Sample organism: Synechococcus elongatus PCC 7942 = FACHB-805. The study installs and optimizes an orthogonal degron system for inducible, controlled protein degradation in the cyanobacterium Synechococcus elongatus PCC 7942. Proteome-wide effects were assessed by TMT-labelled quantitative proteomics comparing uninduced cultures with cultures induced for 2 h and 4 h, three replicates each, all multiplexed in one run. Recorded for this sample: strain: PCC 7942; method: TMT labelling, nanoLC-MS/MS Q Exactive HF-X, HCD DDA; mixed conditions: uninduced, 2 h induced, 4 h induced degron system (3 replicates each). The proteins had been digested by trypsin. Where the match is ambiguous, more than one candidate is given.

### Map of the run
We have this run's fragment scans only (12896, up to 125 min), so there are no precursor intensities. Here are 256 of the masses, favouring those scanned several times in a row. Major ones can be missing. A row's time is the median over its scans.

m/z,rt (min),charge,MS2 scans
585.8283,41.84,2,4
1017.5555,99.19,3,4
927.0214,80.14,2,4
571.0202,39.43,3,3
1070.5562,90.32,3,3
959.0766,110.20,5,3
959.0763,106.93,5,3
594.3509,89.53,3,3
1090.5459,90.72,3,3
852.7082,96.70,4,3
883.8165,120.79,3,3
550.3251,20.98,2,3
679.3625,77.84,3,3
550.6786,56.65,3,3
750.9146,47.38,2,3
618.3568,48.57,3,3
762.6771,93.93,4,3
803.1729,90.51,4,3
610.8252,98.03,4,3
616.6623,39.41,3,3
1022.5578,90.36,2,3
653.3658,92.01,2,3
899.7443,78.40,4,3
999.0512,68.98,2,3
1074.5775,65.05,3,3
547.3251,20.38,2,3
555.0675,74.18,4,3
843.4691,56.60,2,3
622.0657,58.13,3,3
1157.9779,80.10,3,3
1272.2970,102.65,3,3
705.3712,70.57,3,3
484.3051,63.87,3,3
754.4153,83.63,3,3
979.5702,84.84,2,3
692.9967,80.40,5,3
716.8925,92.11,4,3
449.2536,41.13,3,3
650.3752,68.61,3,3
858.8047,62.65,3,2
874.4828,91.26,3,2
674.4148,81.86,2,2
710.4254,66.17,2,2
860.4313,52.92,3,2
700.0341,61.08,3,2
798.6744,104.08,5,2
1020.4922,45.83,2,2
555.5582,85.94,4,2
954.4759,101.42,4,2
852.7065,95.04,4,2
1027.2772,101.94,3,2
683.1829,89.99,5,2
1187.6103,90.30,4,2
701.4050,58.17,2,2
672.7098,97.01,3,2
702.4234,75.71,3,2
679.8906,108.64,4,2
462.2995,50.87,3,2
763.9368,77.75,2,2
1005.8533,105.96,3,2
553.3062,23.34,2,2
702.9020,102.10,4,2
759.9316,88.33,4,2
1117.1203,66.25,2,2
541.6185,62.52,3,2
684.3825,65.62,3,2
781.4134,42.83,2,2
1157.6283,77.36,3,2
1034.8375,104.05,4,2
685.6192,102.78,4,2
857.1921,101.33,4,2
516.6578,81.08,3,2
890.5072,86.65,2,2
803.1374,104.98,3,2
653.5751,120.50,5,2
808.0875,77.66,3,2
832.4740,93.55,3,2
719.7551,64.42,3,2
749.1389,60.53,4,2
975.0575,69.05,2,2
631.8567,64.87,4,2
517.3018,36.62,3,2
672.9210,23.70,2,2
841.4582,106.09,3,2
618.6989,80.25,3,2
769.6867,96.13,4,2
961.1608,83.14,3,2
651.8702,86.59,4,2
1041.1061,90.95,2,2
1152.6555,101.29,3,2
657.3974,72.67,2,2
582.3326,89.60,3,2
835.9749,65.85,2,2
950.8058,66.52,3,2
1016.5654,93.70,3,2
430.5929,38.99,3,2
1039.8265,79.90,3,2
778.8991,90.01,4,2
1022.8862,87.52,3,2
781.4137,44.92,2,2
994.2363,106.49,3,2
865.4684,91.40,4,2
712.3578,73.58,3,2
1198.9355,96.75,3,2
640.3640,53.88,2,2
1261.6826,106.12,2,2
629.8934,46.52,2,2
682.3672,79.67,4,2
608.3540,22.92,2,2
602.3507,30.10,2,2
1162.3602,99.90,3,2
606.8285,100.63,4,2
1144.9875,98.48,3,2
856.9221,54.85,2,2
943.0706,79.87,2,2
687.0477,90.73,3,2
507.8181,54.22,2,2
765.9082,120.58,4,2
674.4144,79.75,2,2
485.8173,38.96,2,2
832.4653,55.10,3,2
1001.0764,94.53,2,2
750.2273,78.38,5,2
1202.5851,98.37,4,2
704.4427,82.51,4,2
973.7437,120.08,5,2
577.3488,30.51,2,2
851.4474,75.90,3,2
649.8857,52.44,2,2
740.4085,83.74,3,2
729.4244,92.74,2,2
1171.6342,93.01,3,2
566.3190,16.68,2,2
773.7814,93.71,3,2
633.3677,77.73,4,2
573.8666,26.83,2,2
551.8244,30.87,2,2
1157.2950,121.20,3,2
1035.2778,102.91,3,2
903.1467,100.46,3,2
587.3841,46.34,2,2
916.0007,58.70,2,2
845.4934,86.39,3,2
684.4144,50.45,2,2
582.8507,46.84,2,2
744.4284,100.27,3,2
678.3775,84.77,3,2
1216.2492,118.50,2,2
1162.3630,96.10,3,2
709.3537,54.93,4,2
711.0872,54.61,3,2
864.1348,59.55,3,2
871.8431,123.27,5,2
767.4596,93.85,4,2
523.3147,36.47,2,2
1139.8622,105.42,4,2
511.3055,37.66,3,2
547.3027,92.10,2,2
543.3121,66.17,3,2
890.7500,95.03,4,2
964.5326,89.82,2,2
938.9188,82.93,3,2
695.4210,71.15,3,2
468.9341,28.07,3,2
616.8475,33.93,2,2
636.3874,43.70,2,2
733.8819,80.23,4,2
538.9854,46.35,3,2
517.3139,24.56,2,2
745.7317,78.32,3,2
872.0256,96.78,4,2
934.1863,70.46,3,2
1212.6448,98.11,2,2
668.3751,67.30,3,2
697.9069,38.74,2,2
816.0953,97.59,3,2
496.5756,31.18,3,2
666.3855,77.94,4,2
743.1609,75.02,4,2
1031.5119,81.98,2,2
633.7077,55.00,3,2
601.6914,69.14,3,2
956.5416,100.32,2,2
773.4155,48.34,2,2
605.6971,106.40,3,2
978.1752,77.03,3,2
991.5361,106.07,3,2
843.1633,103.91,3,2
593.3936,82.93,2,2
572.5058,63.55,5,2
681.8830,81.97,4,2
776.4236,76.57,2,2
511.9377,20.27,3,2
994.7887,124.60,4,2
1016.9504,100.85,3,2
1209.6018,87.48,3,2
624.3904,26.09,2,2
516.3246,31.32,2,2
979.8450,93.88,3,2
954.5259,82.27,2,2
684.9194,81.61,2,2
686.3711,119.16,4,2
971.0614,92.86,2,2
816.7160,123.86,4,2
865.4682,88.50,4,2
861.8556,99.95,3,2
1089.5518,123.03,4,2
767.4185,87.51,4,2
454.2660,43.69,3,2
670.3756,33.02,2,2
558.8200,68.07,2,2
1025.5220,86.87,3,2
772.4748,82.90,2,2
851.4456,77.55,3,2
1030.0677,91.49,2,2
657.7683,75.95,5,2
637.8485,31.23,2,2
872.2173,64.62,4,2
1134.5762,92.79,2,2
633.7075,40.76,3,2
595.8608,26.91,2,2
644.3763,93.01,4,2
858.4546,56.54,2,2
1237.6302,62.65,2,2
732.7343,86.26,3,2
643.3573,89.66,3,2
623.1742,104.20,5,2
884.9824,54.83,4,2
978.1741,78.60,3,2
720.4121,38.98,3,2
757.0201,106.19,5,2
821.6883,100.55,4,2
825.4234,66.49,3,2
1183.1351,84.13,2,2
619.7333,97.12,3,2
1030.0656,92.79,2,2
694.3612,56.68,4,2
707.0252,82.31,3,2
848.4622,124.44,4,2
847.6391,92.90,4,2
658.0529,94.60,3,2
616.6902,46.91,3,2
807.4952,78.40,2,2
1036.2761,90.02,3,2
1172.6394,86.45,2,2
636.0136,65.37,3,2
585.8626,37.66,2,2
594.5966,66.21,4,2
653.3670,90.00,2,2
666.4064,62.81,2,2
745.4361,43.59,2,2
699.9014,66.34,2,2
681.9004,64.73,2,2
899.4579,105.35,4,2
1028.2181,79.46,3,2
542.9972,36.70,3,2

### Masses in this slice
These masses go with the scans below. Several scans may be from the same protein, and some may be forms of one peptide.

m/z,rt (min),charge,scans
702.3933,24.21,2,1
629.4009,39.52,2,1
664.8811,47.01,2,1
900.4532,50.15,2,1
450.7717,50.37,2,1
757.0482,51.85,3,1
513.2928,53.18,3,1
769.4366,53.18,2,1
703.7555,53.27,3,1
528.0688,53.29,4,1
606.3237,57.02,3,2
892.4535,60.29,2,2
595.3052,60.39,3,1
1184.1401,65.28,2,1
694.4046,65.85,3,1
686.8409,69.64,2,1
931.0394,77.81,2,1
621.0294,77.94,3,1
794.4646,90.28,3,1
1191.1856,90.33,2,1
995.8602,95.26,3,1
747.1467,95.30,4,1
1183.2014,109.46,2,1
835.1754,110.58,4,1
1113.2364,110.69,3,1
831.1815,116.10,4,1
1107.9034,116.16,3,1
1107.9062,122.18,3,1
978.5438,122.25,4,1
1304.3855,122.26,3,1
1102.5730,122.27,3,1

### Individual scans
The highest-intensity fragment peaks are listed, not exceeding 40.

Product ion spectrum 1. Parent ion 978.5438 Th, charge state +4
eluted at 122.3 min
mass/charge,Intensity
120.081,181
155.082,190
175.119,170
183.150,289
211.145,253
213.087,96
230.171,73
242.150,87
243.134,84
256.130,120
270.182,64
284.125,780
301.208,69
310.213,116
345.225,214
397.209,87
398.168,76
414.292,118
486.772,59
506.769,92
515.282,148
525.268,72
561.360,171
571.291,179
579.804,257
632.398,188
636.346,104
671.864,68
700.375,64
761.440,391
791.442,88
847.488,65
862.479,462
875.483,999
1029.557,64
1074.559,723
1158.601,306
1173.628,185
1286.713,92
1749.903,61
Candidate: (+229.16)-ALFAENPGEIAGVILEPIVGNSGFIVPDAGFLEGLR [0.90]
From: Glutamate-1-semialdehyde 2,1-aminomutase (hemL, Q31QJ2)
Peak annotations: 875.483 is b6, 284.125 is internal PGE, 1074.559 is y10, 862.479 is y8, 761.440 is b5, 1158.601 is b9, 183.150 is internal PI-CO, 211.145 is internal PI, 345.225 is y3, 155.082 is internal PG, 632.398 is b4, 1173.628 is y11, 120.081 is immonium F, 561.360 is b3, 175.119 is y1, 414.292 is b2, 310.213 is internal PIV, 213.087 is internal PD, 1286.713 is y12, 791.442 is y7, 397.209 is internal PGEI, 242.150 is internal IAG, 243.134 is internal EI, 398.168 is internal ENPG, 230.171 is tag ion, 525.268 is internal PGEIAG, 301.208 is b1, 847.488 is a6, 270.182 is internal GVI, 1029.557 is b8

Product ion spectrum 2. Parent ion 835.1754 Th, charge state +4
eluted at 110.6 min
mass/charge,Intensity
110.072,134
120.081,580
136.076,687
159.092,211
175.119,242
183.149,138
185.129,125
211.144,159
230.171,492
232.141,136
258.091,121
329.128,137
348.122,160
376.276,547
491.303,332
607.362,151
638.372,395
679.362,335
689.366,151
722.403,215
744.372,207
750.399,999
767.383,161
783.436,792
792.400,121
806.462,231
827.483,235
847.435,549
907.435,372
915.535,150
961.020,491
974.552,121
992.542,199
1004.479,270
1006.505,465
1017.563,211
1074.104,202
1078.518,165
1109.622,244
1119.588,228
Candidate: (+229.16)-GTSFGAPC(+57.02)ALENVLAEM(+15.99)VIDAVPSIEM(+15.99)VR [0.60]
From: Glutamate-1-semialdehyde 2,1-aminomutase (hemL, Q31QJ2), if the peptide is right
Peak annotations: 750.399 is b6, 783.436 is y7-CH4SO, 120.081 is immonium F, 230.171 is tag ion, 679.362 is b5, 175.119 is y1, 722.403 is a6, 1078.518 is b9, 348.122 is internal AEM(+15.99), 329.128 is internal APC(+57.02)

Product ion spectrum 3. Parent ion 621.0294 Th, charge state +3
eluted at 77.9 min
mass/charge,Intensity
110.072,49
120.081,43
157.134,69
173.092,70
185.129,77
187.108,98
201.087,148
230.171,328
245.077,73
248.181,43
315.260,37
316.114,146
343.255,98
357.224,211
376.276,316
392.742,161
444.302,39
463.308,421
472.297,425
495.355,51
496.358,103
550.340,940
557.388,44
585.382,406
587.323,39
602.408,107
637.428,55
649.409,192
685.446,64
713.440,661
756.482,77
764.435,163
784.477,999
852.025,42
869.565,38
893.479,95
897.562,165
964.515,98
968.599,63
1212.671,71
Candidate: (+229.16)-LEIQAIAEDVSSK(+229.16) [0.99]
From: Cytochrome b6 (petB, Q54711)
Peak annotations: 784.477 is b5, 550.340 is y3, 713.440 is b4, 472.297 is b2, 463.308 is y2, 585.382 is b3, 230.171 is tag ion, 376.276 is y1, 649.409 is y4, 897.562 is b6, 764.435 is y5, 201.087 is internal AE, 316.114 is internal AED, 187.108 is internal VS, 964.515 is y7, 343.255 is b1, 893.479 is y6, 185.129 is internal AI, 756.482 is a5, 245.077 is internal ED, 1212.671 is b9, 173.092 is internal AE-CO, 157.134 is internal AI-CO, 685.446 is a4, 968.599 is b7, 557.388 is a3, 444.302 is a2, 869.565 is a6, 315.260 is a1

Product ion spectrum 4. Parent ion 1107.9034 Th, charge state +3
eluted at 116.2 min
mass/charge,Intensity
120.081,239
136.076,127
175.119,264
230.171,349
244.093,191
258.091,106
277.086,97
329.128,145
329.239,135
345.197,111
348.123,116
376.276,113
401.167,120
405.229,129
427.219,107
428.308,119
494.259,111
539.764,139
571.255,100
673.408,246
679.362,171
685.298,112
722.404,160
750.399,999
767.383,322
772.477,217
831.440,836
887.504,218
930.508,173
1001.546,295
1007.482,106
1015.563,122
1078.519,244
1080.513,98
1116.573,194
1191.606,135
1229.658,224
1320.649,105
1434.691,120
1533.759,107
Candidate: (+229.16)-GTSFGAPC(+57.02)ALENVLAEM(+15.99)VIDAVPSIEMVR [0.99]
From: Glutamate-1-semialdehyde 2,1-aminomutase (hemL, Q31QJ2)
Peak annotations: 750.399 is b6, 831.440 is y7, 230.171 is tag ion, 1001.546 is y9, 175.119 is y1, 1078.519 is b9, 120.081 is immonium F, 1229.658 is y11, 1116.573 is y10, 244.093 is internal EN, 930.508 is y8, 679.362 is b5, 722.404 is a6, 329.128 is internal APC(+57.02), 1191.606 is b10, 405.229 is y3, 1434.691 is b12, 348.123 is internal AEM(+15.99), 685.298 is internal PC(+57.02)ALEN, 1533.759 is b13, 427.219 is internal PSIE, 1007.482 is b8, 258.091 is internal PC(+57.02), 1320.649 is b11, 571.255 is internal PC(+57.02)ALE, 277.086 is internal EM(+15.99)

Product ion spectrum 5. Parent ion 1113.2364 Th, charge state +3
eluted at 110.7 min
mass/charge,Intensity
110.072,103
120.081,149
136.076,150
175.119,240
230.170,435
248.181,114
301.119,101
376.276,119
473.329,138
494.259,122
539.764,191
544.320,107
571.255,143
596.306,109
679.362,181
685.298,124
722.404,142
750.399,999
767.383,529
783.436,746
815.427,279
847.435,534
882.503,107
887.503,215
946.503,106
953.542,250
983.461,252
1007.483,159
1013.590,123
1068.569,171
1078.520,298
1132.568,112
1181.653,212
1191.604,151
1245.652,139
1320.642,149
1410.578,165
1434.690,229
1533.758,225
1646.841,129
Relative to scan 4, this peptide measures about 16.00 Da heavier. Shared peaks include that scan's b6, b8, b9, b10, b11, b12, b13 and y1. Moved by the same mass: scan 4's y8 to 946.503, y10 to 1132.568, y11 to 1245.652.
Candidate: (+229.16)-GTSFGAPC(+57.02)ALENVLAEM(+15.99)VIDAVPSIEM(+15.99)VR [0.99]
From: Glutamate-1-semialdehyde 2,1-aminomutase (hemL, Q31QJ2)
Peak annotations: 750.399 is b6, 783.436 is y7-CH4SO, 230.170 is tag ion, 1078.520 is b9, 953.542 is y9-CH4SO, 175.119 is y1, 1434.690 is b12, 1533.758 is b13, 1181.653 is y11-CH4SO, 679.362 is b5, 1068.569 is y10-CH4SO, 1007.483 is b8, 1191.604 is b10, 1320.642 is b11, 120.081 is immonium F, 571.255 is internal PC(+57.02)ALE, 722.404 is a6, 1245.652 is y11, 1646.841 is b14, 685.298 is internal PC(+57.02)ALEN, 1132.568 is y10, 882.503 is y8-CH4SO, 946.503 is y8

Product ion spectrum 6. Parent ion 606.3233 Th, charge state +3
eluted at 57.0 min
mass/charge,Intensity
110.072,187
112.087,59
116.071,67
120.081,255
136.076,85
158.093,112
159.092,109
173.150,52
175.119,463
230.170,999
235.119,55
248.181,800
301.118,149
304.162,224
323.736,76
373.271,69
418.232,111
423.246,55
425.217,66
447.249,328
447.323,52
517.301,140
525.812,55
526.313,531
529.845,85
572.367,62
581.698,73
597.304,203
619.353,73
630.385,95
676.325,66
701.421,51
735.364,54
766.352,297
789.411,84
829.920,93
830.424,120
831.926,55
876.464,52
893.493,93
Candidate: (+229.16)-SK(+229.16)VYDWFEER [0.90]
From: Cytochrome b6 (petB, Q54711)
Peak annotations: 230.170 is tag ion, 526.313 is b5(2+), 175.119 is y1, 766.352 is y5, 120.081 is immonium F, 304.162 is y2, 158.093 is y1-NH3, 159.092 is immonium W, 136.076 is immonium Y, 619.353 is b6(2+), 112.087 is immonium R-NH3

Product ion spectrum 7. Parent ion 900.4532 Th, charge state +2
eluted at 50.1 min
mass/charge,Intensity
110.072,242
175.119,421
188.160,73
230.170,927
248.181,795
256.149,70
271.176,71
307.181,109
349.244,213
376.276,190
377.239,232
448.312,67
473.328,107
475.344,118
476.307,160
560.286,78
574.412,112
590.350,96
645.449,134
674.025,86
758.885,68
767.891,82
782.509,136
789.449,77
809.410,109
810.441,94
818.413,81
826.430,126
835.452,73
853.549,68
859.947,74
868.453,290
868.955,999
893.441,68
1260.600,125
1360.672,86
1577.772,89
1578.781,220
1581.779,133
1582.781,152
Candidate: (+229.16)-FVNSGTEAC(+57.02)M(+15.99)AVLR [0.90]
From: Glutamate-1-semialdehyde 2,1-aminomutase (hemL, Q31QJ2)
Peak annotations: 230.170 is tag ion, 175.119 is y1, 868.453 is parent-CH4SO(2+), 377.239 is b1, 349.244 is a1, 476.307 is b2, 1260.600 is y12-CH4SO, 590.350 is b3, 835.452 is b6, 271.176 is y2-NH3, 448.312 is a2

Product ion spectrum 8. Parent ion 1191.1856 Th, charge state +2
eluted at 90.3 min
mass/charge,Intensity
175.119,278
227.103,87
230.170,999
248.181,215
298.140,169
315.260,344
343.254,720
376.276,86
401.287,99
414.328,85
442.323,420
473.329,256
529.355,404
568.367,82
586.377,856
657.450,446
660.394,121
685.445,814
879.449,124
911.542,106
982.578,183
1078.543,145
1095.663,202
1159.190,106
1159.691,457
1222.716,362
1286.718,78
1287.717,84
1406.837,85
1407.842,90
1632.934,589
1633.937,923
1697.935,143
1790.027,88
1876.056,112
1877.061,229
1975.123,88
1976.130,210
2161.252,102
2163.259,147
Candidate: (+229.16)-IVSGVPEAIPVVGSAM(+15.99)VELLR [0.99]
From: Cytochrome b6 (petB, Q54711)
Peak annotations: 230.170 is tag ion, 1633.937 is y16-CH4SO+i, 586.377 is b4, 685.445 is b5, 343.254 is b1, 1632.934 is y16-CH4SO, 657.450 is a5, 442.323 is b2, 529.355 is b3, 1222.716 is y12-CH4SO, 315.260 is a1, 175.119 is y1, 1877.061 is y19-CH4SO+i, 1095.663 is b9, 982.578 is b8, 298.140 is internal PEA, 1876.056 is y19-CH4SO, 911.542 is b7, 1159.190 is parent-CH4SO(2+), 401.287 is y3, 1407.842 is y14-CH4SO+i, 1975.123 is y20-CH4SO, 227.103 is internal PE, 414.328 is a2, 1406.837 is y14-CH4SO, 1287.717 is y12+i, 568.367 is b4-H2O, 1286.718 is y12

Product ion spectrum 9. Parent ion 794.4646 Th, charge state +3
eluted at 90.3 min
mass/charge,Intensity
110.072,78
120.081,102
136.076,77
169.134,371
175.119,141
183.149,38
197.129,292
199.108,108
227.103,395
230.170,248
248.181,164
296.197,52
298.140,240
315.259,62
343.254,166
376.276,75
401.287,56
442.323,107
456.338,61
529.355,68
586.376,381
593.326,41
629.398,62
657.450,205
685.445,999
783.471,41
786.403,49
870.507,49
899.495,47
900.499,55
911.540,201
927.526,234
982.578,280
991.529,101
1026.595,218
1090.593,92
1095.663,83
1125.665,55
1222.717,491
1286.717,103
The same neutral mass as scan 8, at another charge and at about the same time. The peaks in common include that scan's b4, b5, b7, b8, b9, y1, y3 and y12.
Candidate: (+229.16)-IVSGVPEAIPVVGSAM(+15.99)VELLR [0.99]
From: Cytochrome b6 (petB, Q54711)
Peak annotations: 685.445 is b5, 1222.717 is y12-CH4SO, 227.103 is internal PE, 586.376 is b4, 169.134 is internal VP-CO, 197.129 is internal VP, 982.578 is b8, 230.170 is tag ion, 298.140 is internal PEA, 927.526 is y9-CH4SO, 1026.595 is y10-CH4SO, 657.450 is a5, 911.540 is b7, 343.254 is b1, 175.119 is y1, 199.108 is internal PE-CO, 442.323 is b2, 1286.717 is y12, 991.529 is y9, 1090.593 is y10, 1095.663 is b9, 529.355 is b3, 315.259 is a1, 629.398 is y5, 401.287 is y3, 1125.665 is y11-CH4SO, 296.197 is internal PVV, 870.507 is y8-CH4SO, 783.471 is y7-CH4SO

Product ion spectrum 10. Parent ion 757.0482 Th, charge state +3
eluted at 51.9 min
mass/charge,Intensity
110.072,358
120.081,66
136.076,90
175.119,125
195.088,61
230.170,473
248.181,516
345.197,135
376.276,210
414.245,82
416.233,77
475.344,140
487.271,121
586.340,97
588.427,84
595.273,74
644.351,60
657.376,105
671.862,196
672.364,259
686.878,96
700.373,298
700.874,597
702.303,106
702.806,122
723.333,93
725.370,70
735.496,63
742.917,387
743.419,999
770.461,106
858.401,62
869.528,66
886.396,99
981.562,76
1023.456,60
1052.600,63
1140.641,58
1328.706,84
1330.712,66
Candidate: (+229.16)-FEGC(+57.02)YHGHADMFLVK(+229.16) [0.99]
From: Glutamate-1-semialdehyde 2,1-aminomutase (hemL, Q31QJ2)
Peak annotations: 230.170 is tag ion, 110.072 is immonium H, 376.276 is y1, 475.344 is y2, 702.806 is b10(2+)+i, 702.303 is b10(2+), 886.396 is b5, 723.333 is b4, 136.076 is immonium Y, 588.427 is y3, 981.562 is y6, 120.081 is immonium F, 735.496 is y4, 1052.600 is y7, 858.401 is a5, 1023.456 is b6

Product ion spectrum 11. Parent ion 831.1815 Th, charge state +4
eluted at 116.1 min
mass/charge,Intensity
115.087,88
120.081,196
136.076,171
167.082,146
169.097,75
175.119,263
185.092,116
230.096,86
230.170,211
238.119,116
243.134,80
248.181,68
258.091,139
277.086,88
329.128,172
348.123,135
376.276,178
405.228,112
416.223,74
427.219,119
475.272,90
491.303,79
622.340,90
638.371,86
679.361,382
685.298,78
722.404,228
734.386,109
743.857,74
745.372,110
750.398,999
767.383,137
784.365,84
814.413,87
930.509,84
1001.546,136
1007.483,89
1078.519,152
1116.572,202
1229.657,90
The same neutral mass as scan 4, at another charge and at about the same time. The peaks in common include scan 4's b8, b9, y1, y3, y8, y9, y10 and y11.
Candidate: (+229.16)-GTSFGAPC(+57.02)ALENVLAEM(+15.99)VIDAVPSIEMVR [0.90]
From: Glutamate-1-semialdehyde 2,1-aminomutase (hemL, Q31QJ2)
Peak annotations: 750.398 is b6, 679.361 is b5, 175.119 is y1, 722.404 is a6, 230.170 is tag ion, 1116.572 is y10, 120.081 is immonium F, 329.128 is internal APC(+57.02), 1078.519 is b9, 167.082 is internal PS-H2O, 258.091 is internal PC(+57.02), 1001.546 is y9, 348.123 is internal AEM(+15.99), 427.219 is internal PSIE, 185.092 is internal PS, 405.228 is y3, 734.386 is y6, 475.272 is b3, 1229.657 is y11, 622.340 is b4, 1007.483 is b8, 277.086 is internal EM(+15.99), 814.413 is y7-NH3, 230.096 is internal PC(+57.02)-CO, 930.509 is y8, 243.134 is internal LE, 685.298 is internal PC(+57.02)ALEN, 169.097 is internal AP, 416.223 is y7(2+)

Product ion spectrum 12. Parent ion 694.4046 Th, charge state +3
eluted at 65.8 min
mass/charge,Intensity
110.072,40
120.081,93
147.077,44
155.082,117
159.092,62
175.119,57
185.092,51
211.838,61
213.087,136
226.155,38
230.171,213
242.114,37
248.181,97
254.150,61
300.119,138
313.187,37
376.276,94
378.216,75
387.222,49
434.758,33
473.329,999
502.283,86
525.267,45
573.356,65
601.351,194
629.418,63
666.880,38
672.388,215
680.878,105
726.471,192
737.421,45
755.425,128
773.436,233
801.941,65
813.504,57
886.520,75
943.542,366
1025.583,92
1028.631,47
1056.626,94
Candidate: (+229.16)-AGSGVATLGLPDSPGVPK(+229.16) [0.99]
From: Glutamate-1-semialdehyde 2,1-aminomutase (hemL, Q31QJ2)
Peak annotations: 473.329 is y2, 943.542 is b9, 773.436 is b7, 672.388 is b6, 230.171 is tag ion, 601.351 is b5, 726.471 is y5, 300.119 is internal PDS, 213.087 is internal PD, 755.425 is b7-H2O, 155.082 is internal PG, 376.276 is y1, 1056.626 is b10, 1025.583 is y8, 502.283 is b4, 886.520 is b8, 573.356 is a5, 629.418 is y4, 254.150 is internal PGV, 813.504 is y6, 185.092 is internal SP, 1028.631 is a10, 242.114 is internal SPG

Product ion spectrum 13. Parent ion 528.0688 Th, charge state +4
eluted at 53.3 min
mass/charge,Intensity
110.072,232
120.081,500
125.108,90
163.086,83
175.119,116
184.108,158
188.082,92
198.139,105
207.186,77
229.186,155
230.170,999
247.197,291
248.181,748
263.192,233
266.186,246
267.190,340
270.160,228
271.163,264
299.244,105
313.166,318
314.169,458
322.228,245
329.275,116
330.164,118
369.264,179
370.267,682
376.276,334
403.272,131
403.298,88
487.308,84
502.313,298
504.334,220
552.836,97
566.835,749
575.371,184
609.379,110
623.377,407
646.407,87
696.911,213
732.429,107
Candidate: (+229.16)-TIK(+229.16)SDEIFAAAQK(+229.16) [0.99]
From: Glutamate-1-semialdehyde 2,1-aminomutase (hemL, Q31QJ2)
Peak annotations: 230.170 is tag ion, 566.835 is b6(2+), 120.081 is immonium F, 623.377 is b7(2+), 376.276 is y1, 502.313 is b5(2+), 504.334 is y2, 696.911 is b8(2+), 575.371 is y3, 732.429 is b9(2+), 646.407 is y4, 487.308 is y2-NH3

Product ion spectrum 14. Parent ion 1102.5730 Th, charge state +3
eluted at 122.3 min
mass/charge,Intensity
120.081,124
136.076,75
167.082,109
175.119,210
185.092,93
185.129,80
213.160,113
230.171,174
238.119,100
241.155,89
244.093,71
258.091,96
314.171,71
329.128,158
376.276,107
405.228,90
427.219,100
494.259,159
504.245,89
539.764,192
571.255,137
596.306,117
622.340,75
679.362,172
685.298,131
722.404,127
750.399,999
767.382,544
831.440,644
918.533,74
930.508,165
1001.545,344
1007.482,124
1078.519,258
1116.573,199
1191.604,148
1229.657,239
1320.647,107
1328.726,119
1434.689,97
Relative to scan 4, the neutral mass is about 15.99 Da lighter. Recurring here: that scan's b12, y1, y3, y7, y8, y9, y10 and y11.
Candidate: (+229.16)-GTSFGAPC(+57.02)ALENVLAEMVIDAVPSIEMVR [0.99]
From: Glutamate-1-semialdehyde 2,1-aminomutase (hemL, Q31QJ2)
Peak annotations: 750.399 is b6, 831.440 is y7, 1001.545 is y9, 1078.519 is b9, 1229.657 is y11, 175.119 is y1, 1116.573 is y10, 230.171 is tag ion, 679.362 is b5, 930.508 is y8, 329.128 is internal APC(+57.02), 1191.604 is b10, 571.255 is internal PC(+57.02)ALE, 685.298 is internal PC(+57.02)ALEN, 722.404 is a6, 120.081 is immonium F, 1007.482 is b8, 1328.726 is y12, 213.160 is internal VL, 167.082 is internal PS-H2O, 1320.647 is b11, 427.219 is internal PSIE, 1434.689 is b12, 258.091 is internal PC(+57.02), 185.092 is internal PS, 405.228 is y3, 185.129 is internal AL, 622.340 is b4, 244.093 is internal EN, 314.171 is internal ALE

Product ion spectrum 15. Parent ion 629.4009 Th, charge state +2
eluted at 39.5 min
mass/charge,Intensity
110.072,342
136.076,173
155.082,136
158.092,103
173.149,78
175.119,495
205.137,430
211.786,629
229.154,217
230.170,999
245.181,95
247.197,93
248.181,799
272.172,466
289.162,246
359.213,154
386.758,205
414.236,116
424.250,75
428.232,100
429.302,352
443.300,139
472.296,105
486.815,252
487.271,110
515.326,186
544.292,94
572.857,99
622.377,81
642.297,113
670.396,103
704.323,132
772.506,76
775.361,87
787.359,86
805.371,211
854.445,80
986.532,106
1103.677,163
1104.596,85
Candidate: (+229.16)-K(+229.16)QGISGPL [0.90]
From: Cytochrome b6 (petB, Q54711)
Peak annotations: 230.170 is tag ion, 486.815 is b5(2+), 229.154 is y2, 515.326 is b6(2+), 443.300 is b4(2+), 772.506 is b3

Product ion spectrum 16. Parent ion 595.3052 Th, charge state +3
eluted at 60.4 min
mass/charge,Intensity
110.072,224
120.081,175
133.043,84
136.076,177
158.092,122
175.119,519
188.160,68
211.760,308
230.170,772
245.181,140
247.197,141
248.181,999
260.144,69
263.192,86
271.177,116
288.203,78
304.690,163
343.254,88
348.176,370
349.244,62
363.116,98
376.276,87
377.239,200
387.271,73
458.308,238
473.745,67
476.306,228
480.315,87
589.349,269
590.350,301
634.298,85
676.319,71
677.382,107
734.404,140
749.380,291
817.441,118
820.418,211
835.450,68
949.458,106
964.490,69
Relative to scan 7, the neutral mass is about 16.00 Da lighter. Shared peaks include that scan's b1, b2, b3, b6 and y1.
Candidate: (+229.16)-FVNSGTEAC(+57.02)MAVLR [0.99]
From: Glutamate-1-semialdehyde 2,1-aminomutase (hemL, Q31QJ2)
Peak annotations: 230.170 is tag ion, 175.119 is y1, 590.350 is b3, 749.380 is y6, 589.349 is y5, 458.308 is y4, 476.306 is b2, 820.418 is y7, 377.239 is b1, 120.081 is immonium F, 734.404 is b5, 158.092 is y1-NH3, 817.441 is b6-H2O, 271.177 is y2-NH3, 677.382 is b4, 949.458 is y8, 363.116 is internal AC(+57.02)M, 133.043 is immonium C(cam), 288.203 is y2, 387.271 is y3, 964.490 is b7, 835.450 is b6, 349.244 is a1

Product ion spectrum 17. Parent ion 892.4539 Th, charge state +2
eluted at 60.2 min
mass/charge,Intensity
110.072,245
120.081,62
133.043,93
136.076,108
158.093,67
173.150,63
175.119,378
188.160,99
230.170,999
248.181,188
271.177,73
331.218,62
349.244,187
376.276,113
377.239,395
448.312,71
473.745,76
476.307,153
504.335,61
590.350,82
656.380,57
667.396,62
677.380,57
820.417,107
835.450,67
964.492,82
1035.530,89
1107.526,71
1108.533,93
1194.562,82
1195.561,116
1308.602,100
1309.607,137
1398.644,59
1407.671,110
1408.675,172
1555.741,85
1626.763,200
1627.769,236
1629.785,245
Same neutral mass as scan 16, at another charge and at about the same time. Shared peaks include scan 16's b1, b2, b3, b4, b6, b7, y1 and y7.
Candidate: (+229.16)-FVNSGTEAC(+57.02)MAVLR [0.99]
From: Glutamate-1-semialdehyde 2,1-aminomutase (hemL, Q31QJ2)
Peak annotations: 230.170 is tag ion, 377.239 is b1, 175.119 is y1, 349.244 is a1, 1408.675 is y13+i, 476.307 is b2, 1309.607 is y12+i, 1195.561 is b9, 1407.671 is y13, 820.417 is y7, 1308.602 is y12, 133.043 is immonium C(cam), 1108.533 is y10+i, 1035.530 is b8, 590.350 is b3, 1194.562 is y11, 964.492 is b7, 271.177 is y2-NH3, 448.312 is a2, 1107.526 is y10, 158.093 is y1-NH3, 835.450 is b6, 120.081 is immonium F, 677.380 is b4

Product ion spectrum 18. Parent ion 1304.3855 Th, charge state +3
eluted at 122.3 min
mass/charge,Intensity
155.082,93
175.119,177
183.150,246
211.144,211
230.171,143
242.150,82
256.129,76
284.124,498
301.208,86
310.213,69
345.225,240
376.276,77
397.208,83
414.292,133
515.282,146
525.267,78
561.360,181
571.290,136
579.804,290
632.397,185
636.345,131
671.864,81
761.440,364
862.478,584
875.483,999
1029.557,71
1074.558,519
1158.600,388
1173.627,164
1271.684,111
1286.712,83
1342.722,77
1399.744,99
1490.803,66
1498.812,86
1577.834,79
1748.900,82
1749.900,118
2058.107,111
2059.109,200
The same neutral mass as scan 1, in a different charge state and at about the same time. Recurring here: scan 1's b8, b9, y1, y3, y8, y10, y11 and y12.
Candidate: (+229.16)-ALFAENPGEIAGVILEPIVGNSGFIVPDAGFLEGLR [0.99]
From: Glutamate-1-semialdehyde 2,1-aminomutase (hemL, Q31QJ2)
Peak annotations: 875.483 is b6, 862.478 is y8, 1074.558 is y10, 284.124 is internal PGE, 1158.600 is b9, 761.440 is b5, 183.150 is internal PI-CO, 345.225 is y3, 211.144 is internal PI, 2059.109 is y20+i, 632.397 is b4, 561.360 is b3, 175.119 is y1, 1173.627 is y11, 230.171 is tag ion, 414.292 is b2, 1749.900 is y17+i, 1271.684 is b10, 2058.107 is y20, 1399.744 is b12, 155.082 is internal PG, 301.208 is b1, 1498.812 is b13, 397.208 is internal PGEI, 1286.712 is y12, 1748.900 is y17, 242.150 is internal IAG, 1577.834 is y15, 525.267 is internal PGEIAG, 1342.722 is b11, 1029.557 is b8, 310.213 is internal PIV, 1490.803 is y14

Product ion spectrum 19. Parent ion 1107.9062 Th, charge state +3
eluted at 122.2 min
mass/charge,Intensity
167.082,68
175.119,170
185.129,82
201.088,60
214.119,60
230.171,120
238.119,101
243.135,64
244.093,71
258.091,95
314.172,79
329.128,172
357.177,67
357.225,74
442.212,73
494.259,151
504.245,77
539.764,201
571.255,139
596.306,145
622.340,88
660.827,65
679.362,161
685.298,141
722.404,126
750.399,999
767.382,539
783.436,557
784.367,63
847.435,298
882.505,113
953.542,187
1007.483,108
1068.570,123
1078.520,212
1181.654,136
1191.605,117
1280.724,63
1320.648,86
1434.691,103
The same neutral mass as scan 11, in a different charge state, but 6 min later. A modification may sit on another residue here, which would move the fragments between the two sites. The peaks in common include scan 11's b4, b5, b6, b8, b9 and y1.
Candidate: (+229.16)-GTSFGAPC(+57.02)ALENVLAEMVIDAVPSIEM(+15.99)VR [0.90]
From: Glutamate-1-semialdehyde 2,1-aminomutase (hemL, Q31QJ2)
Peak annotations: 750.399 is b6, 783.436 is y7-CH4SO, 1078.520 is b9, 953.542 is y9-CH4SO, 329.128 is internal APC(+57.02), 175.119 is y1, 679.362 is b5, 685.298 is internal PC(+57.02)ALEN, 571.255 is internal PC(+57.02)ALE, 1181.654 is y11-CH4SO, 722.404 is a6, 1068.570 is y10-CH4SO, 230.171 is tag ion, 1191.605 is b10, 882.505 is y8-CH4SO, 1007.483 is b8, 1434.691 is b12, 622.340 is b4, 1320.648 is b11, 314.172 is internal ALE, 357.225 is y3-CH4SO, 442.212 is internal PC(+57.02)AL, 357.177 is internal LEN, 1280.724 is y12-CH4SO

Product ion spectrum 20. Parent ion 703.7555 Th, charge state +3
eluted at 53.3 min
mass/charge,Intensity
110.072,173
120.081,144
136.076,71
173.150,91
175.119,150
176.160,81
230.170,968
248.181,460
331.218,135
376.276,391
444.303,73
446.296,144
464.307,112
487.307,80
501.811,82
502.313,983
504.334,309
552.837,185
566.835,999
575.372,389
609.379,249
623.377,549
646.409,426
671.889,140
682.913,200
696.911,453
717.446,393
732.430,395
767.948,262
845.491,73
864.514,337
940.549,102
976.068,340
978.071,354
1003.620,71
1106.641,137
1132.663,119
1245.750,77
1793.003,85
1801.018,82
The same neutral mass as scan 13, at another charge and at about the same time. Shared peaks include scan 13's b6(2+), b7(2+), b8(2+), b9(2+), y1, y2, y3 and y4.
Candidate: (+229.16)-TIK(+229.16)SDEIFAAAQK(+229.16) [0.99]
From: Glutamate-1-semialdehyde 2,1-aminomutase (hemL, Q31QJ2)
Peak annotations: 566.835 is b6(2+), 502.313 is b5(2+), 230.170 is tag ion, 623.377 is b7(2+), 696.911 is b8(2+), 646.409 is y4, 732.430 is b9(2+), 717.446 is y5, 376.276 is y1, 575.372 is y3, 864.514 is y6, 504.334 is y2, 767.948 is b10(2+), 120.081 is immonium F, 1106.641 is y8, 331.218 is b1, 1132.663 is b6, 487.307 is y2-NH3, 1245.750 is b7, 444.303 is b2, 1003.620 is b5

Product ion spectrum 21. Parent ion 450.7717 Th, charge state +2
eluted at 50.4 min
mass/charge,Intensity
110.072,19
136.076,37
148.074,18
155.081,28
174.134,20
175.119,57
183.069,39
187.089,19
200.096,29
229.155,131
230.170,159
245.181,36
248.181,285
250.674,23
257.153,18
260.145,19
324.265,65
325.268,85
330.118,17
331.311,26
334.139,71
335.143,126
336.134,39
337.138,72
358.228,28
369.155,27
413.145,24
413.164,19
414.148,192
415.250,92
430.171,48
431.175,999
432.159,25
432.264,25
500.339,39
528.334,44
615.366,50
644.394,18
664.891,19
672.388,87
Candidate: (+229.16)-QGISGPL [0.90]
From: Cytochrome b6 (petB, Q54711)
Peak annotations: 230.170 is tag ion, 229.155 is y2, 415.250 is b2, 672.388 is b5, 615.366 is b4, 528.334 is b3, 500.339 is a3, 358.228 is b1, 644.394 is a5

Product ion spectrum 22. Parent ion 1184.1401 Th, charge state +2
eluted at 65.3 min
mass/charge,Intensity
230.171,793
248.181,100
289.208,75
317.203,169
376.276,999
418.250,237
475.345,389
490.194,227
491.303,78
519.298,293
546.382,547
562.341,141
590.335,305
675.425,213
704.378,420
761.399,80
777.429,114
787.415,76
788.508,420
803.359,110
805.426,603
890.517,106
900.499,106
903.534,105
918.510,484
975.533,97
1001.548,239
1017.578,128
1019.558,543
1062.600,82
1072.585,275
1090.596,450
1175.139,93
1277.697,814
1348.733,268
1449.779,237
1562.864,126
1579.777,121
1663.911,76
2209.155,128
Candidate: (+229.16)-STTANTLTAPYNDLEAVK(+229.16) [0.99]
From: Glutamate-1-semialdehyde 2,1-aminomutase (hemL, Q31QJ2)
Peak annotations: 376.276 is y1, 1277.697 is y9, 230.171 is tag ion, 805.426 is b6, 546.382 is y3, 1019.558 is b8, 918.510 is b7, 1090.596 is b9, 704.378 is b5, 788.508 is y5, 475.345 is y2, 590.335 is b4, 519.298 is b3, 1072.585 is b9-H2O, 1348.733 is y10, 1001.548 is b8-H2O, 418.250 is b2, 1449.779 is y11, 490.194 is internal PYND, 675.425 is y4, 317.203 is b1, 562.341 is a4, 1017.578 is y7, 1562.864 is y12, 1579.777 is b13, 777.429 is a6, 890.517 is a7, 900.499 is b7-H2O, 903.534 is y6, 1175.139 is parent-H2O(2+), 1062.600 is a9, 491.303 is a3, 1663.911 is y13, 787.415 is b6-H2O, 289.208 is a1

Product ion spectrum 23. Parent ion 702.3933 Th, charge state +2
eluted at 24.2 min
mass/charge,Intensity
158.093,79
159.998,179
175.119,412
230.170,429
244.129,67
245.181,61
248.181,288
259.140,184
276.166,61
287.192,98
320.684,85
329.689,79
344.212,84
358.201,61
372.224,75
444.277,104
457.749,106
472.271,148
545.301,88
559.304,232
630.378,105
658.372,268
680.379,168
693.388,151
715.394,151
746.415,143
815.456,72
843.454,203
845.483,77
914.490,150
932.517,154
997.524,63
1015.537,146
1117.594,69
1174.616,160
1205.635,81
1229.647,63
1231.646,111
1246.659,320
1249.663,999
Candidate: (+229.16)-GGQSVGQATLTR [0.99]
From: Cytochrome b6 (petB, Q54711)
Peak annotations: 230.170 is tag ion, 175.119 is y1, 658.372 is b5, 559.304 is b4, 843.454 is b7, 259.140 is y2-NH3, 932.517 is y9, 715.394 is b6, 693.388 is parent-H2O(2+), 914.490 is b8, 472.271 is b3, 1015.537 is b9, 746.415 is y7, 630.378 is a5, 444.277 is a3, 287.192 is b1, 344.212 is b2, 158.093 is y1-NH3, 845.483 is y8, 372.224 is y3-NH3, 815.456 is a7, 1117.594 is y11, 244.129 is internal SVG, 997.524 is b9-H2O, 276.166 is y2

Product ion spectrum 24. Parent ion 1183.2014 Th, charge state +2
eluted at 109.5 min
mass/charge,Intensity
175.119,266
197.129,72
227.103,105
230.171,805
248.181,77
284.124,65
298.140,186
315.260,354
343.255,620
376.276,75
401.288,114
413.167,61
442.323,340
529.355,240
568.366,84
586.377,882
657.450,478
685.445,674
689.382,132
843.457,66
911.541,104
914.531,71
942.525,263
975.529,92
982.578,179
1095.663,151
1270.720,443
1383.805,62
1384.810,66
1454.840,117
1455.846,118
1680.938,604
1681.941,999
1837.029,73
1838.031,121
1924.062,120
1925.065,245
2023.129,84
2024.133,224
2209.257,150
Against scan 8, this peptide measures about 15.97 Da lighter. Shared peaks include scan 8's b3, b4, b5, b7, b8, b9, y1 and y3.
Candidate: (+229.16)-IVSGVPEAIPVVGSAMVELLR [0.90]
From: Cytochrome b6 (petB, Q54711)
Peak annotations: 1681.941 is y16+i, 586.377 is b4, 230.171 is tag ion, 685.445 is b5, 343.255 is b1, 1680.938 is y16, 657.450 is a5, 1270.720 is y12, 315.260 is a1, 442.323 is b2, 175.119 is y1, 1925.065 is y19+i, 529.355 is b3, 298.140 is internal PEA, 982.578 is b8, 1095.663 is b9, 1838.031 is y18+i, 1924.062 is y19, 1455.846 is y14+i, 1454.840 is y14, 401.288 is y3, 227.103 is internal PE, 911.541 is b7, 975.529 is y9, 2023.129 is y20, 568.366 is b4-H2O, 1837.029 is y18, 197.129 is internal VP, 1384.810 is y13+i, 1383.805 is y13

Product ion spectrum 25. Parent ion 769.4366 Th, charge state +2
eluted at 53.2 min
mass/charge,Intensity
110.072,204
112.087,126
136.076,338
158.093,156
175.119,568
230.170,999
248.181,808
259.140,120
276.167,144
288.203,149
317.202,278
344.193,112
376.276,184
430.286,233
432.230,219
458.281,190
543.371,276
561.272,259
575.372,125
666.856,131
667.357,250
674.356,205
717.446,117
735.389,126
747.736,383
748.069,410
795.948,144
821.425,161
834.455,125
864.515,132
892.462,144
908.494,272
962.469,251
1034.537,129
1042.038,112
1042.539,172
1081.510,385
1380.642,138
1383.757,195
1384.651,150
Compared with scan 20, this peptide measures about 571.39 Da lighter. Recurring here: that scan's y1, y3, y5 and y6. Shifted by that mass: scan 20's b5 to 432.230 (b2 here), b6 to 561.272 (b3 here), b7 to 674.356 (b4 here).
Candidate: (+229.16)-SDEIFAAAQK(+229.16) [0.99]
From: Glutamate-1-semialdehyde 2,1-aminomutase (hemL, Q31QJ2)
Peak annotations: 230.170 is tag ion, 317.202 is b1, 561.272 is b3, 432.230 is b2, 674.356 is b4, 376.276 is y1, 821.425 is b5, 892.462 is b6, 864.515 is y6, 1034.537 is b8, 575.372 is y3, 717.446 is y5

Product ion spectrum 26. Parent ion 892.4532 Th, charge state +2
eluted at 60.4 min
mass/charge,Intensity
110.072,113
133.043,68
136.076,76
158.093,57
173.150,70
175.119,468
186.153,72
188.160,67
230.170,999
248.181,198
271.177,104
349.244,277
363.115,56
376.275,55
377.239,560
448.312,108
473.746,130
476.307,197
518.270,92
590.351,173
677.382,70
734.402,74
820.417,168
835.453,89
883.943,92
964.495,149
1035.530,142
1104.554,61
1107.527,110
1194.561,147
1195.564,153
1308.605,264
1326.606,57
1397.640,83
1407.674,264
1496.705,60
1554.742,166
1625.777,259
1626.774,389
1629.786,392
Same precursor as scan 17 and at about the same time. Shared peaks include scan 17's b8, b9, y1, y7, y10, y11, y12 and y13.
Candidate: (+229.16)-FVNSGTEAC(+57.02)MAVLR [0.99]
From: Glutamate-1-semialdehyde 2,1-aminomutase (hemL, Q31QJ2)
Peak annotations: 230.170 is tag ion, 377.239 is b1, 175.119 is y1, 349.244 is a1, 1407.674 is y13, 1308.605 is y12, 476.307 is b2, 590.351 is b3, 820.417 is y7, 1195.564 is b9, 964.495 is b7, 1194.561 is y11, 1035.530 is b8, 1107.527 is y10, 448.312 is a2, 271.177 is y2-NH3, 883.943 is parent-NH3(2+), 835.453 is b6, 1397.640 is b11, 734.402 is b5, 677.382 is b4, 133.043 is immonium C(cam), 1496.705 is b12, 1326.606 is b10, 158.093 is y1-NH3, 363.115 is internal AC(+57.02)M

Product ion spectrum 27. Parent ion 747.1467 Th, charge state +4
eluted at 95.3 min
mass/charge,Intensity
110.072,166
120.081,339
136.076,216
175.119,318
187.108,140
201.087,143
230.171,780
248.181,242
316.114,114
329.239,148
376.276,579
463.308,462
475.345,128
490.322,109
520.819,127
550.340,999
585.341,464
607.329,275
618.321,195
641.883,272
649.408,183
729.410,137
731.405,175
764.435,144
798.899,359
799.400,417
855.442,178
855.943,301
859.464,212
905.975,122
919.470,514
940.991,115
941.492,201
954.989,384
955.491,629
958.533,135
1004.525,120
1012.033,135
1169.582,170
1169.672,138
Against scan 3, the neutral mass is about 1124.49 Da heavier. Recurring here: scan 3's y1, y2, y3, y4 and y5.
Candidate: (+229.16)-VYDWFEERLEIQAIAEDVSSK(+229.16) [0.99]
From: Cytochrome b6 (petB, Q54711)
Peak annotations: 550.340 is y3, 230.171 is tag ion, 955.491 is b13(2+)+i, 376.276 is y1, 919.470 is b12(2+), 463.308 is y2, 799.400 is b10(2+)+i, 954.989 is b13(2+), 798.899 is b10(2+), 120.081 is immonium F, 855.943 is b11(2+)+i, 607.329 is b3, 136.076 is immonium Y, 649.408 is y4, 855.442 is b11(2+), 329.239 is b1, 764.435 is y5, 201.087 is internal AE, 187.108 is internal VS, 316.114 is internal AED

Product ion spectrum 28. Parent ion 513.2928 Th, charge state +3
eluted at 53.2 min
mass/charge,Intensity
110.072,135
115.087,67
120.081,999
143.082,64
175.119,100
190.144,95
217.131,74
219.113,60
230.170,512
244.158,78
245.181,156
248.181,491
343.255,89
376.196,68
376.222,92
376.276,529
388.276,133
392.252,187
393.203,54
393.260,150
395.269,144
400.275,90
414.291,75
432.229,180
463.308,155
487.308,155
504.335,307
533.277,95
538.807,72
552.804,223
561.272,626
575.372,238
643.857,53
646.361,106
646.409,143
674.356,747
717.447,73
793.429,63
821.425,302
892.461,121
The same neutral mass as scan 25, in a different charge state and at about the same time. Shared peaks include scan 25's b2, b3, b4, b5, b6, y1, y3 and y5.
Candidate: (+229.16)-SDEIFAAAQK(+229.16) [0.99]
From: Glutamate-1-semialdehyde 2,1-aminomutase (hemL, Q31QJ2)
Peak annotations: 120.081 is immonium F, 674.356 is b4, 561.272 is b3, 376.276 is y1, 230.170 is tag ion, 504.335 is y2, 821.425 is b5, 575.372 is y3, 432.229 is b2, 487.308 is y2-NH3, 646.409 is y4, 892.461 is b6, 646.361 is a4, 533.277 is a3, 244.158 is y2-NH3(2+), 717.447 is y5, 115.087 is internal AA-CO, 143.082 is internal AA, 793.429 is a5, 219.113 is internal FA

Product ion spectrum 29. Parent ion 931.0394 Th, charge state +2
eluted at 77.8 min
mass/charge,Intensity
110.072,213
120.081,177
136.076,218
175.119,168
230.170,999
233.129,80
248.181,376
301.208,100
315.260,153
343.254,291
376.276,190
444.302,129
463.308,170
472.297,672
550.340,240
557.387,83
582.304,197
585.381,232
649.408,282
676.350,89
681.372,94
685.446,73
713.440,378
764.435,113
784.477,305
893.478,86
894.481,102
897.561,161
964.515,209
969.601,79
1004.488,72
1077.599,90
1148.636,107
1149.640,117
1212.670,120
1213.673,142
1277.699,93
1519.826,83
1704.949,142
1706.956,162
The same neutral mass as scan 3, in a different charge state and at about the same time. Recurring here: scan 3's b9, y1, y2, y3, y4, y5, y6 and y7.
Candidate: (+229.16)-LEIQAIAEDVSSK(+229.16) [0.99]
From: Cytochrome b6 (petB, Q54711)
Peak annotations: 230.170 is tag ion, 472.297 is b2, 713.440 is b4, 784.477 is b5, 343.254 is b1, 649.408 is y4, 550.340 is y3, 585.381 is b3, 964.515 is y7, 376.276 is y1, 463.308 is y2, 897.561 is b6, 315.260 is a1, 1213.673 is b9+i, 444.302 is a2, 1212.670 is b9, 1149.640 is y9+i, 764.435 is y5, 1148.636 is y9, 1077.599 is y8, 893.478 is y6, 557.387 is a3, 685.446 is a4

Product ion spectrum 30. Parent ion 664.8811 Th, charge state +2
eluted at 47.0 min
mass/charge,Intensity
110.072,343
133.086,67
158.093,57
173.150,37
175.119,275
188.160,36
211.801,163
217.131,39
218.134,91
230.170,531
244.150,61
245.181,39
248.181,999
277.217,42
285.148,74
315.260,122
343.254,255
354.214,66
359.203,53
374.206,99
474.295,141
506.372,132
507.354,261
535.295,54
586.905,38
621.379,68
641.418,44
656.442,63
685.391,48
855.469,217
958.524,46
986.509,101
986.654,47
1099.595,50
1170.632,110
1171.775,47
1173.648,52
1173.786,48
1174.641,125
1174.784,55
Candidate: (+229.16)-LMPGGVSSPVR [0.99]
From: Glutamate-1-semialdehyde 2,1-aminomutase (hemL, Q31QJ2)
Peak annotations: 230.170 is tag ion, 175.119 is y1, 343.254 is b1, 855.469 is y9, 474.295 is b2, 315.260 is a1, 986.509 is y10, 354.214 is y3-NH3, 158.093 is y1-NH3, 685.391 is b5, 958.524 is b8

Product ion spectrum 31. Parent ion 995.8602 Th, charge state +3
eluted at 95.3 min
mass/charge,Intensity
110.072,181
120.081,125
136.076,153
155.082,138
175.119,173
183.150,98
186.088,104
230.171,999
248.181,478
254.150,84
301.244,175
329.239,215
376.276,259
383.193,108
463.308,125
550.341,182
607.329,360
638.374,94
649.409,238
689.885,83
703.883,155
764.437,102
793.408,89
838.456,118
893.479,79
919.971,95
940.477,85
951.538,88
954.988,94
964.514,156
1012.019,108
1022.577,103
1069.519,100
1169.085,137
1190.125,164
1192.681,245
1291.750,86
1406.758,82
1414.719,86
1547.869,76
The same neutral mass as scan 27, at another charge and at about the same time. The peaks in common include that scan's b1, b3, b13(2+), y1, y2, y3, y4 and y5.
Candidate: (+229.16)-VYDWFEERLEIQAIAEDVSSK(+229.16) [0.99]
From: Cytochrome b6 (petB, Q54711)
Peak annotations: 230.171 is tag ion, 607.329 is b3, 376.276 is y1, 649.409 is y4, 329.239 is b1, 550.341 is y3, 301.244 is a1, 1190.125 is y18(2+), 964.514 is y7, 136.076 is immonium Y, 1169.085 is b17(2+), 120.081 is immonium F, 463.308 is y2, 764.437 is y5, 1069.519 is b6, 954.988 is b13(2+), 793.408 is b4, 940.477 is b5, 893.479 is y6

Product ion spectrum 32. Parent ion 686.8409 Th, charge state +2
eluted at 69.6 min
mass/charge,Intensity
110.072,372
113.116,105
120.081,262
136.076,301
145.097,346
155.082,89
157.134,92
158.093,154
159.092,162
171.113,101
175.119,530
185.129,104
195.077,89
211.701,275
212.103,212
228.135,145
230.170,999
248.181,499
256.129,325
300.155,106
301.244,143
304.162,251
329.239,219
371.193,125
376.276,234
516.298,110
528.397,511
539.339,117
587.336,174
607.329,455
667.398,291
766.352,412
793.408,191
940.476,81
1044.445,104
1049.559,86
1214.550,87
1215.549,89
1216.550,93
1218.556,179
Compared with scan 6, this peptide measures about 444.28 Da lighter. Recurring here: scan 6's y1, y2 and y5.
Candidate: (+229.16)-VYDWFEER [0.99]
From: Cytochrome b6 (petB, Q54711)
Peak annotations: 230.170 is tag ion, 175.119 is y1, 607.329 is b3, 766.352 is y5, 136.076 is immonium Y, 120.081 is immonium F, 304.162 is y2, 329.239 is b1, 793.408 is b4, 159.092 is immonium W, 158.093 is y1-NH3, 301.244 is a1, 1044.445 is y7, 940.476 is b5

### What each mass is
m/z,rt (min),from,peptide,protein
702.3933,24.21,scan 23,(+229.16)-GGQSVGQATLTR,petB
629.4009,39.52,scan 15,(+229.16)-K(+229.16)QGISGPL,petB
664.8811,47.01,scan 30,(+229.16)-LMPGGVSSPVR,hemL
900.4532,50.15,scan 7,(+229.16)-FVNSGTEAC(+57.02)M(+15.99)AVLR,hemL
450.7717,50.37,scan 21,(+229.16)-QGISGPL,petB
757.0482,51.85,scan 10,(+229.16)-FEGC(+57.02)YHGHADMFLVK(+229.16),hemL
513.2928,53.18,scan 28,(+229.16)-SDEIFAAAQK(+229.16),hemL
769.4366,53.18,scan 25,(+229.16)-SDEIFAAAQK(+229.16),hemL
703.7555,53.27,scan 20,(+229.16)-TIK(+229.16)SDEIFAAAQK(+229.16),hemL
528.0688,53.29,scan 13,(+229.16)-TIK(+229.16)SDEIFAAAQK(+229.16),hemL
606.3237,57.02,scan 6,(+229.16)-SK(+229.16)VYDWFEER,petB
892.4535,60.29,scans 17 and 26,(+229.16)-FVNSGTEAC(+57.02)MAVLR,hemL
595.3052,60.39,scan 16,(+229.16)-FVNSGTEAC(+57.02)MAVLR,hemL
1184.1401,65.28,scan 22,(+229.16)-STTANTLTAPYNDLEAVK(+229.16),hemL
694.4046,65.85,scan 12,(+229.16)-AGSGVATLGLPDSPGVPK(+229.16),hemL
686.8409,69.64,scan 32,(+229.16)-VYDWFEER,petB
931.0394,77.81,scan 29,(+229.16)-LEIQAIAEDVSSK(+229.16),petB
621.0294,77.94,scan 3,(+229.16)-LEIQAIAEDVSSK(+229.16),petB
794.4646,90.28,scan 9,(+229.16)-IVSGVPEAIPVVGSAM(+15.99)VELLR,petB
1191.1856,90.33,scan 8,(+229.16)-IVSGVPEAIPVVGSAM(+15.99)VELLR,petB
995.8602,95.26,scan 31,(+229.16)-VYDWFEERLEIQAIAEDVSSK(+229.16),petB
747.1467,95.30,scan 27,(+229.16)-VYDWFEERLEIQAIAEDVSSK(+229.16),petB
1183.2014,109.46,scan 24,(+229.16)-IVSGVPEAIPVVGSAMVELLR,petB
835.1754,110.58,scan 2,(+229.16)-GTSFGAPC(+57.02)ALENVLAEM(+15.99)VIDAVPSIEM(+15.99)VR (uncertain),"hemL, if the peptide is right"
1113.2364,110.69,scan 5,(+229.16)-GTSFGAPC(+57.02)ALENVLAEM(+15.99)VIDAVPSIEM(+15.99)VR,hemL
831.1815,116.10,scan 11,(+229.16)-GTSFGAPC(+57.02)ALENVLAEM(+15.99)VIDAVPSIEMVR,hemL
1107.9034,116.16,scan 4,(+229.16)-GTSFGAPC(+57.02)ALENVLAEM(+15.99)VIDAVPSIEMVR,hemL
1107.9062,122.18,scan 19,(+229.16)-GTSFGAPC(+57.02)ALENVLAEMVIDAVPSIEM(+15.99)VR,hemL
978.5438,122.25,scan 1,(+229.16)-ALFAENPGEIAGVILEPIVGNSGFIVPDAGFLEGLR,hemL
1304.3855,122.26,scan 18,(+229.16)-ALFAENPGEIAGVILEPIVGNSGFIVPDAGFLEGLR,hemL
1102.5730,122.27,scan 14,(+229.16)-GTSFGAPC(+57.02)ALENVLAEMVIDAVPSIEMVR,hemL

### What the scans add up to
- Scans 1, 4, 5, 7, 10, 11, 12, 13, 14, 16, 17, 18, 19, 20, 22, 25, 26, 28 and 30: 9 peptides of Glutamate-1-semialdehyde 2,1-aminomutase (hemL, Q31QJ2). These scans cover residues 9-32, 90-132 and 146-232 of its 433 residues. Scan 2 may belong here too.
- Scans 3, 6, 8, 9, 15, 21, 23, 24, 27, 29, 31 and 32: 8 peptides of Cytochrome b6 (petB, Q54711). These scans cover residues 2-24, 150-182 and 208-215 of its 215 residues.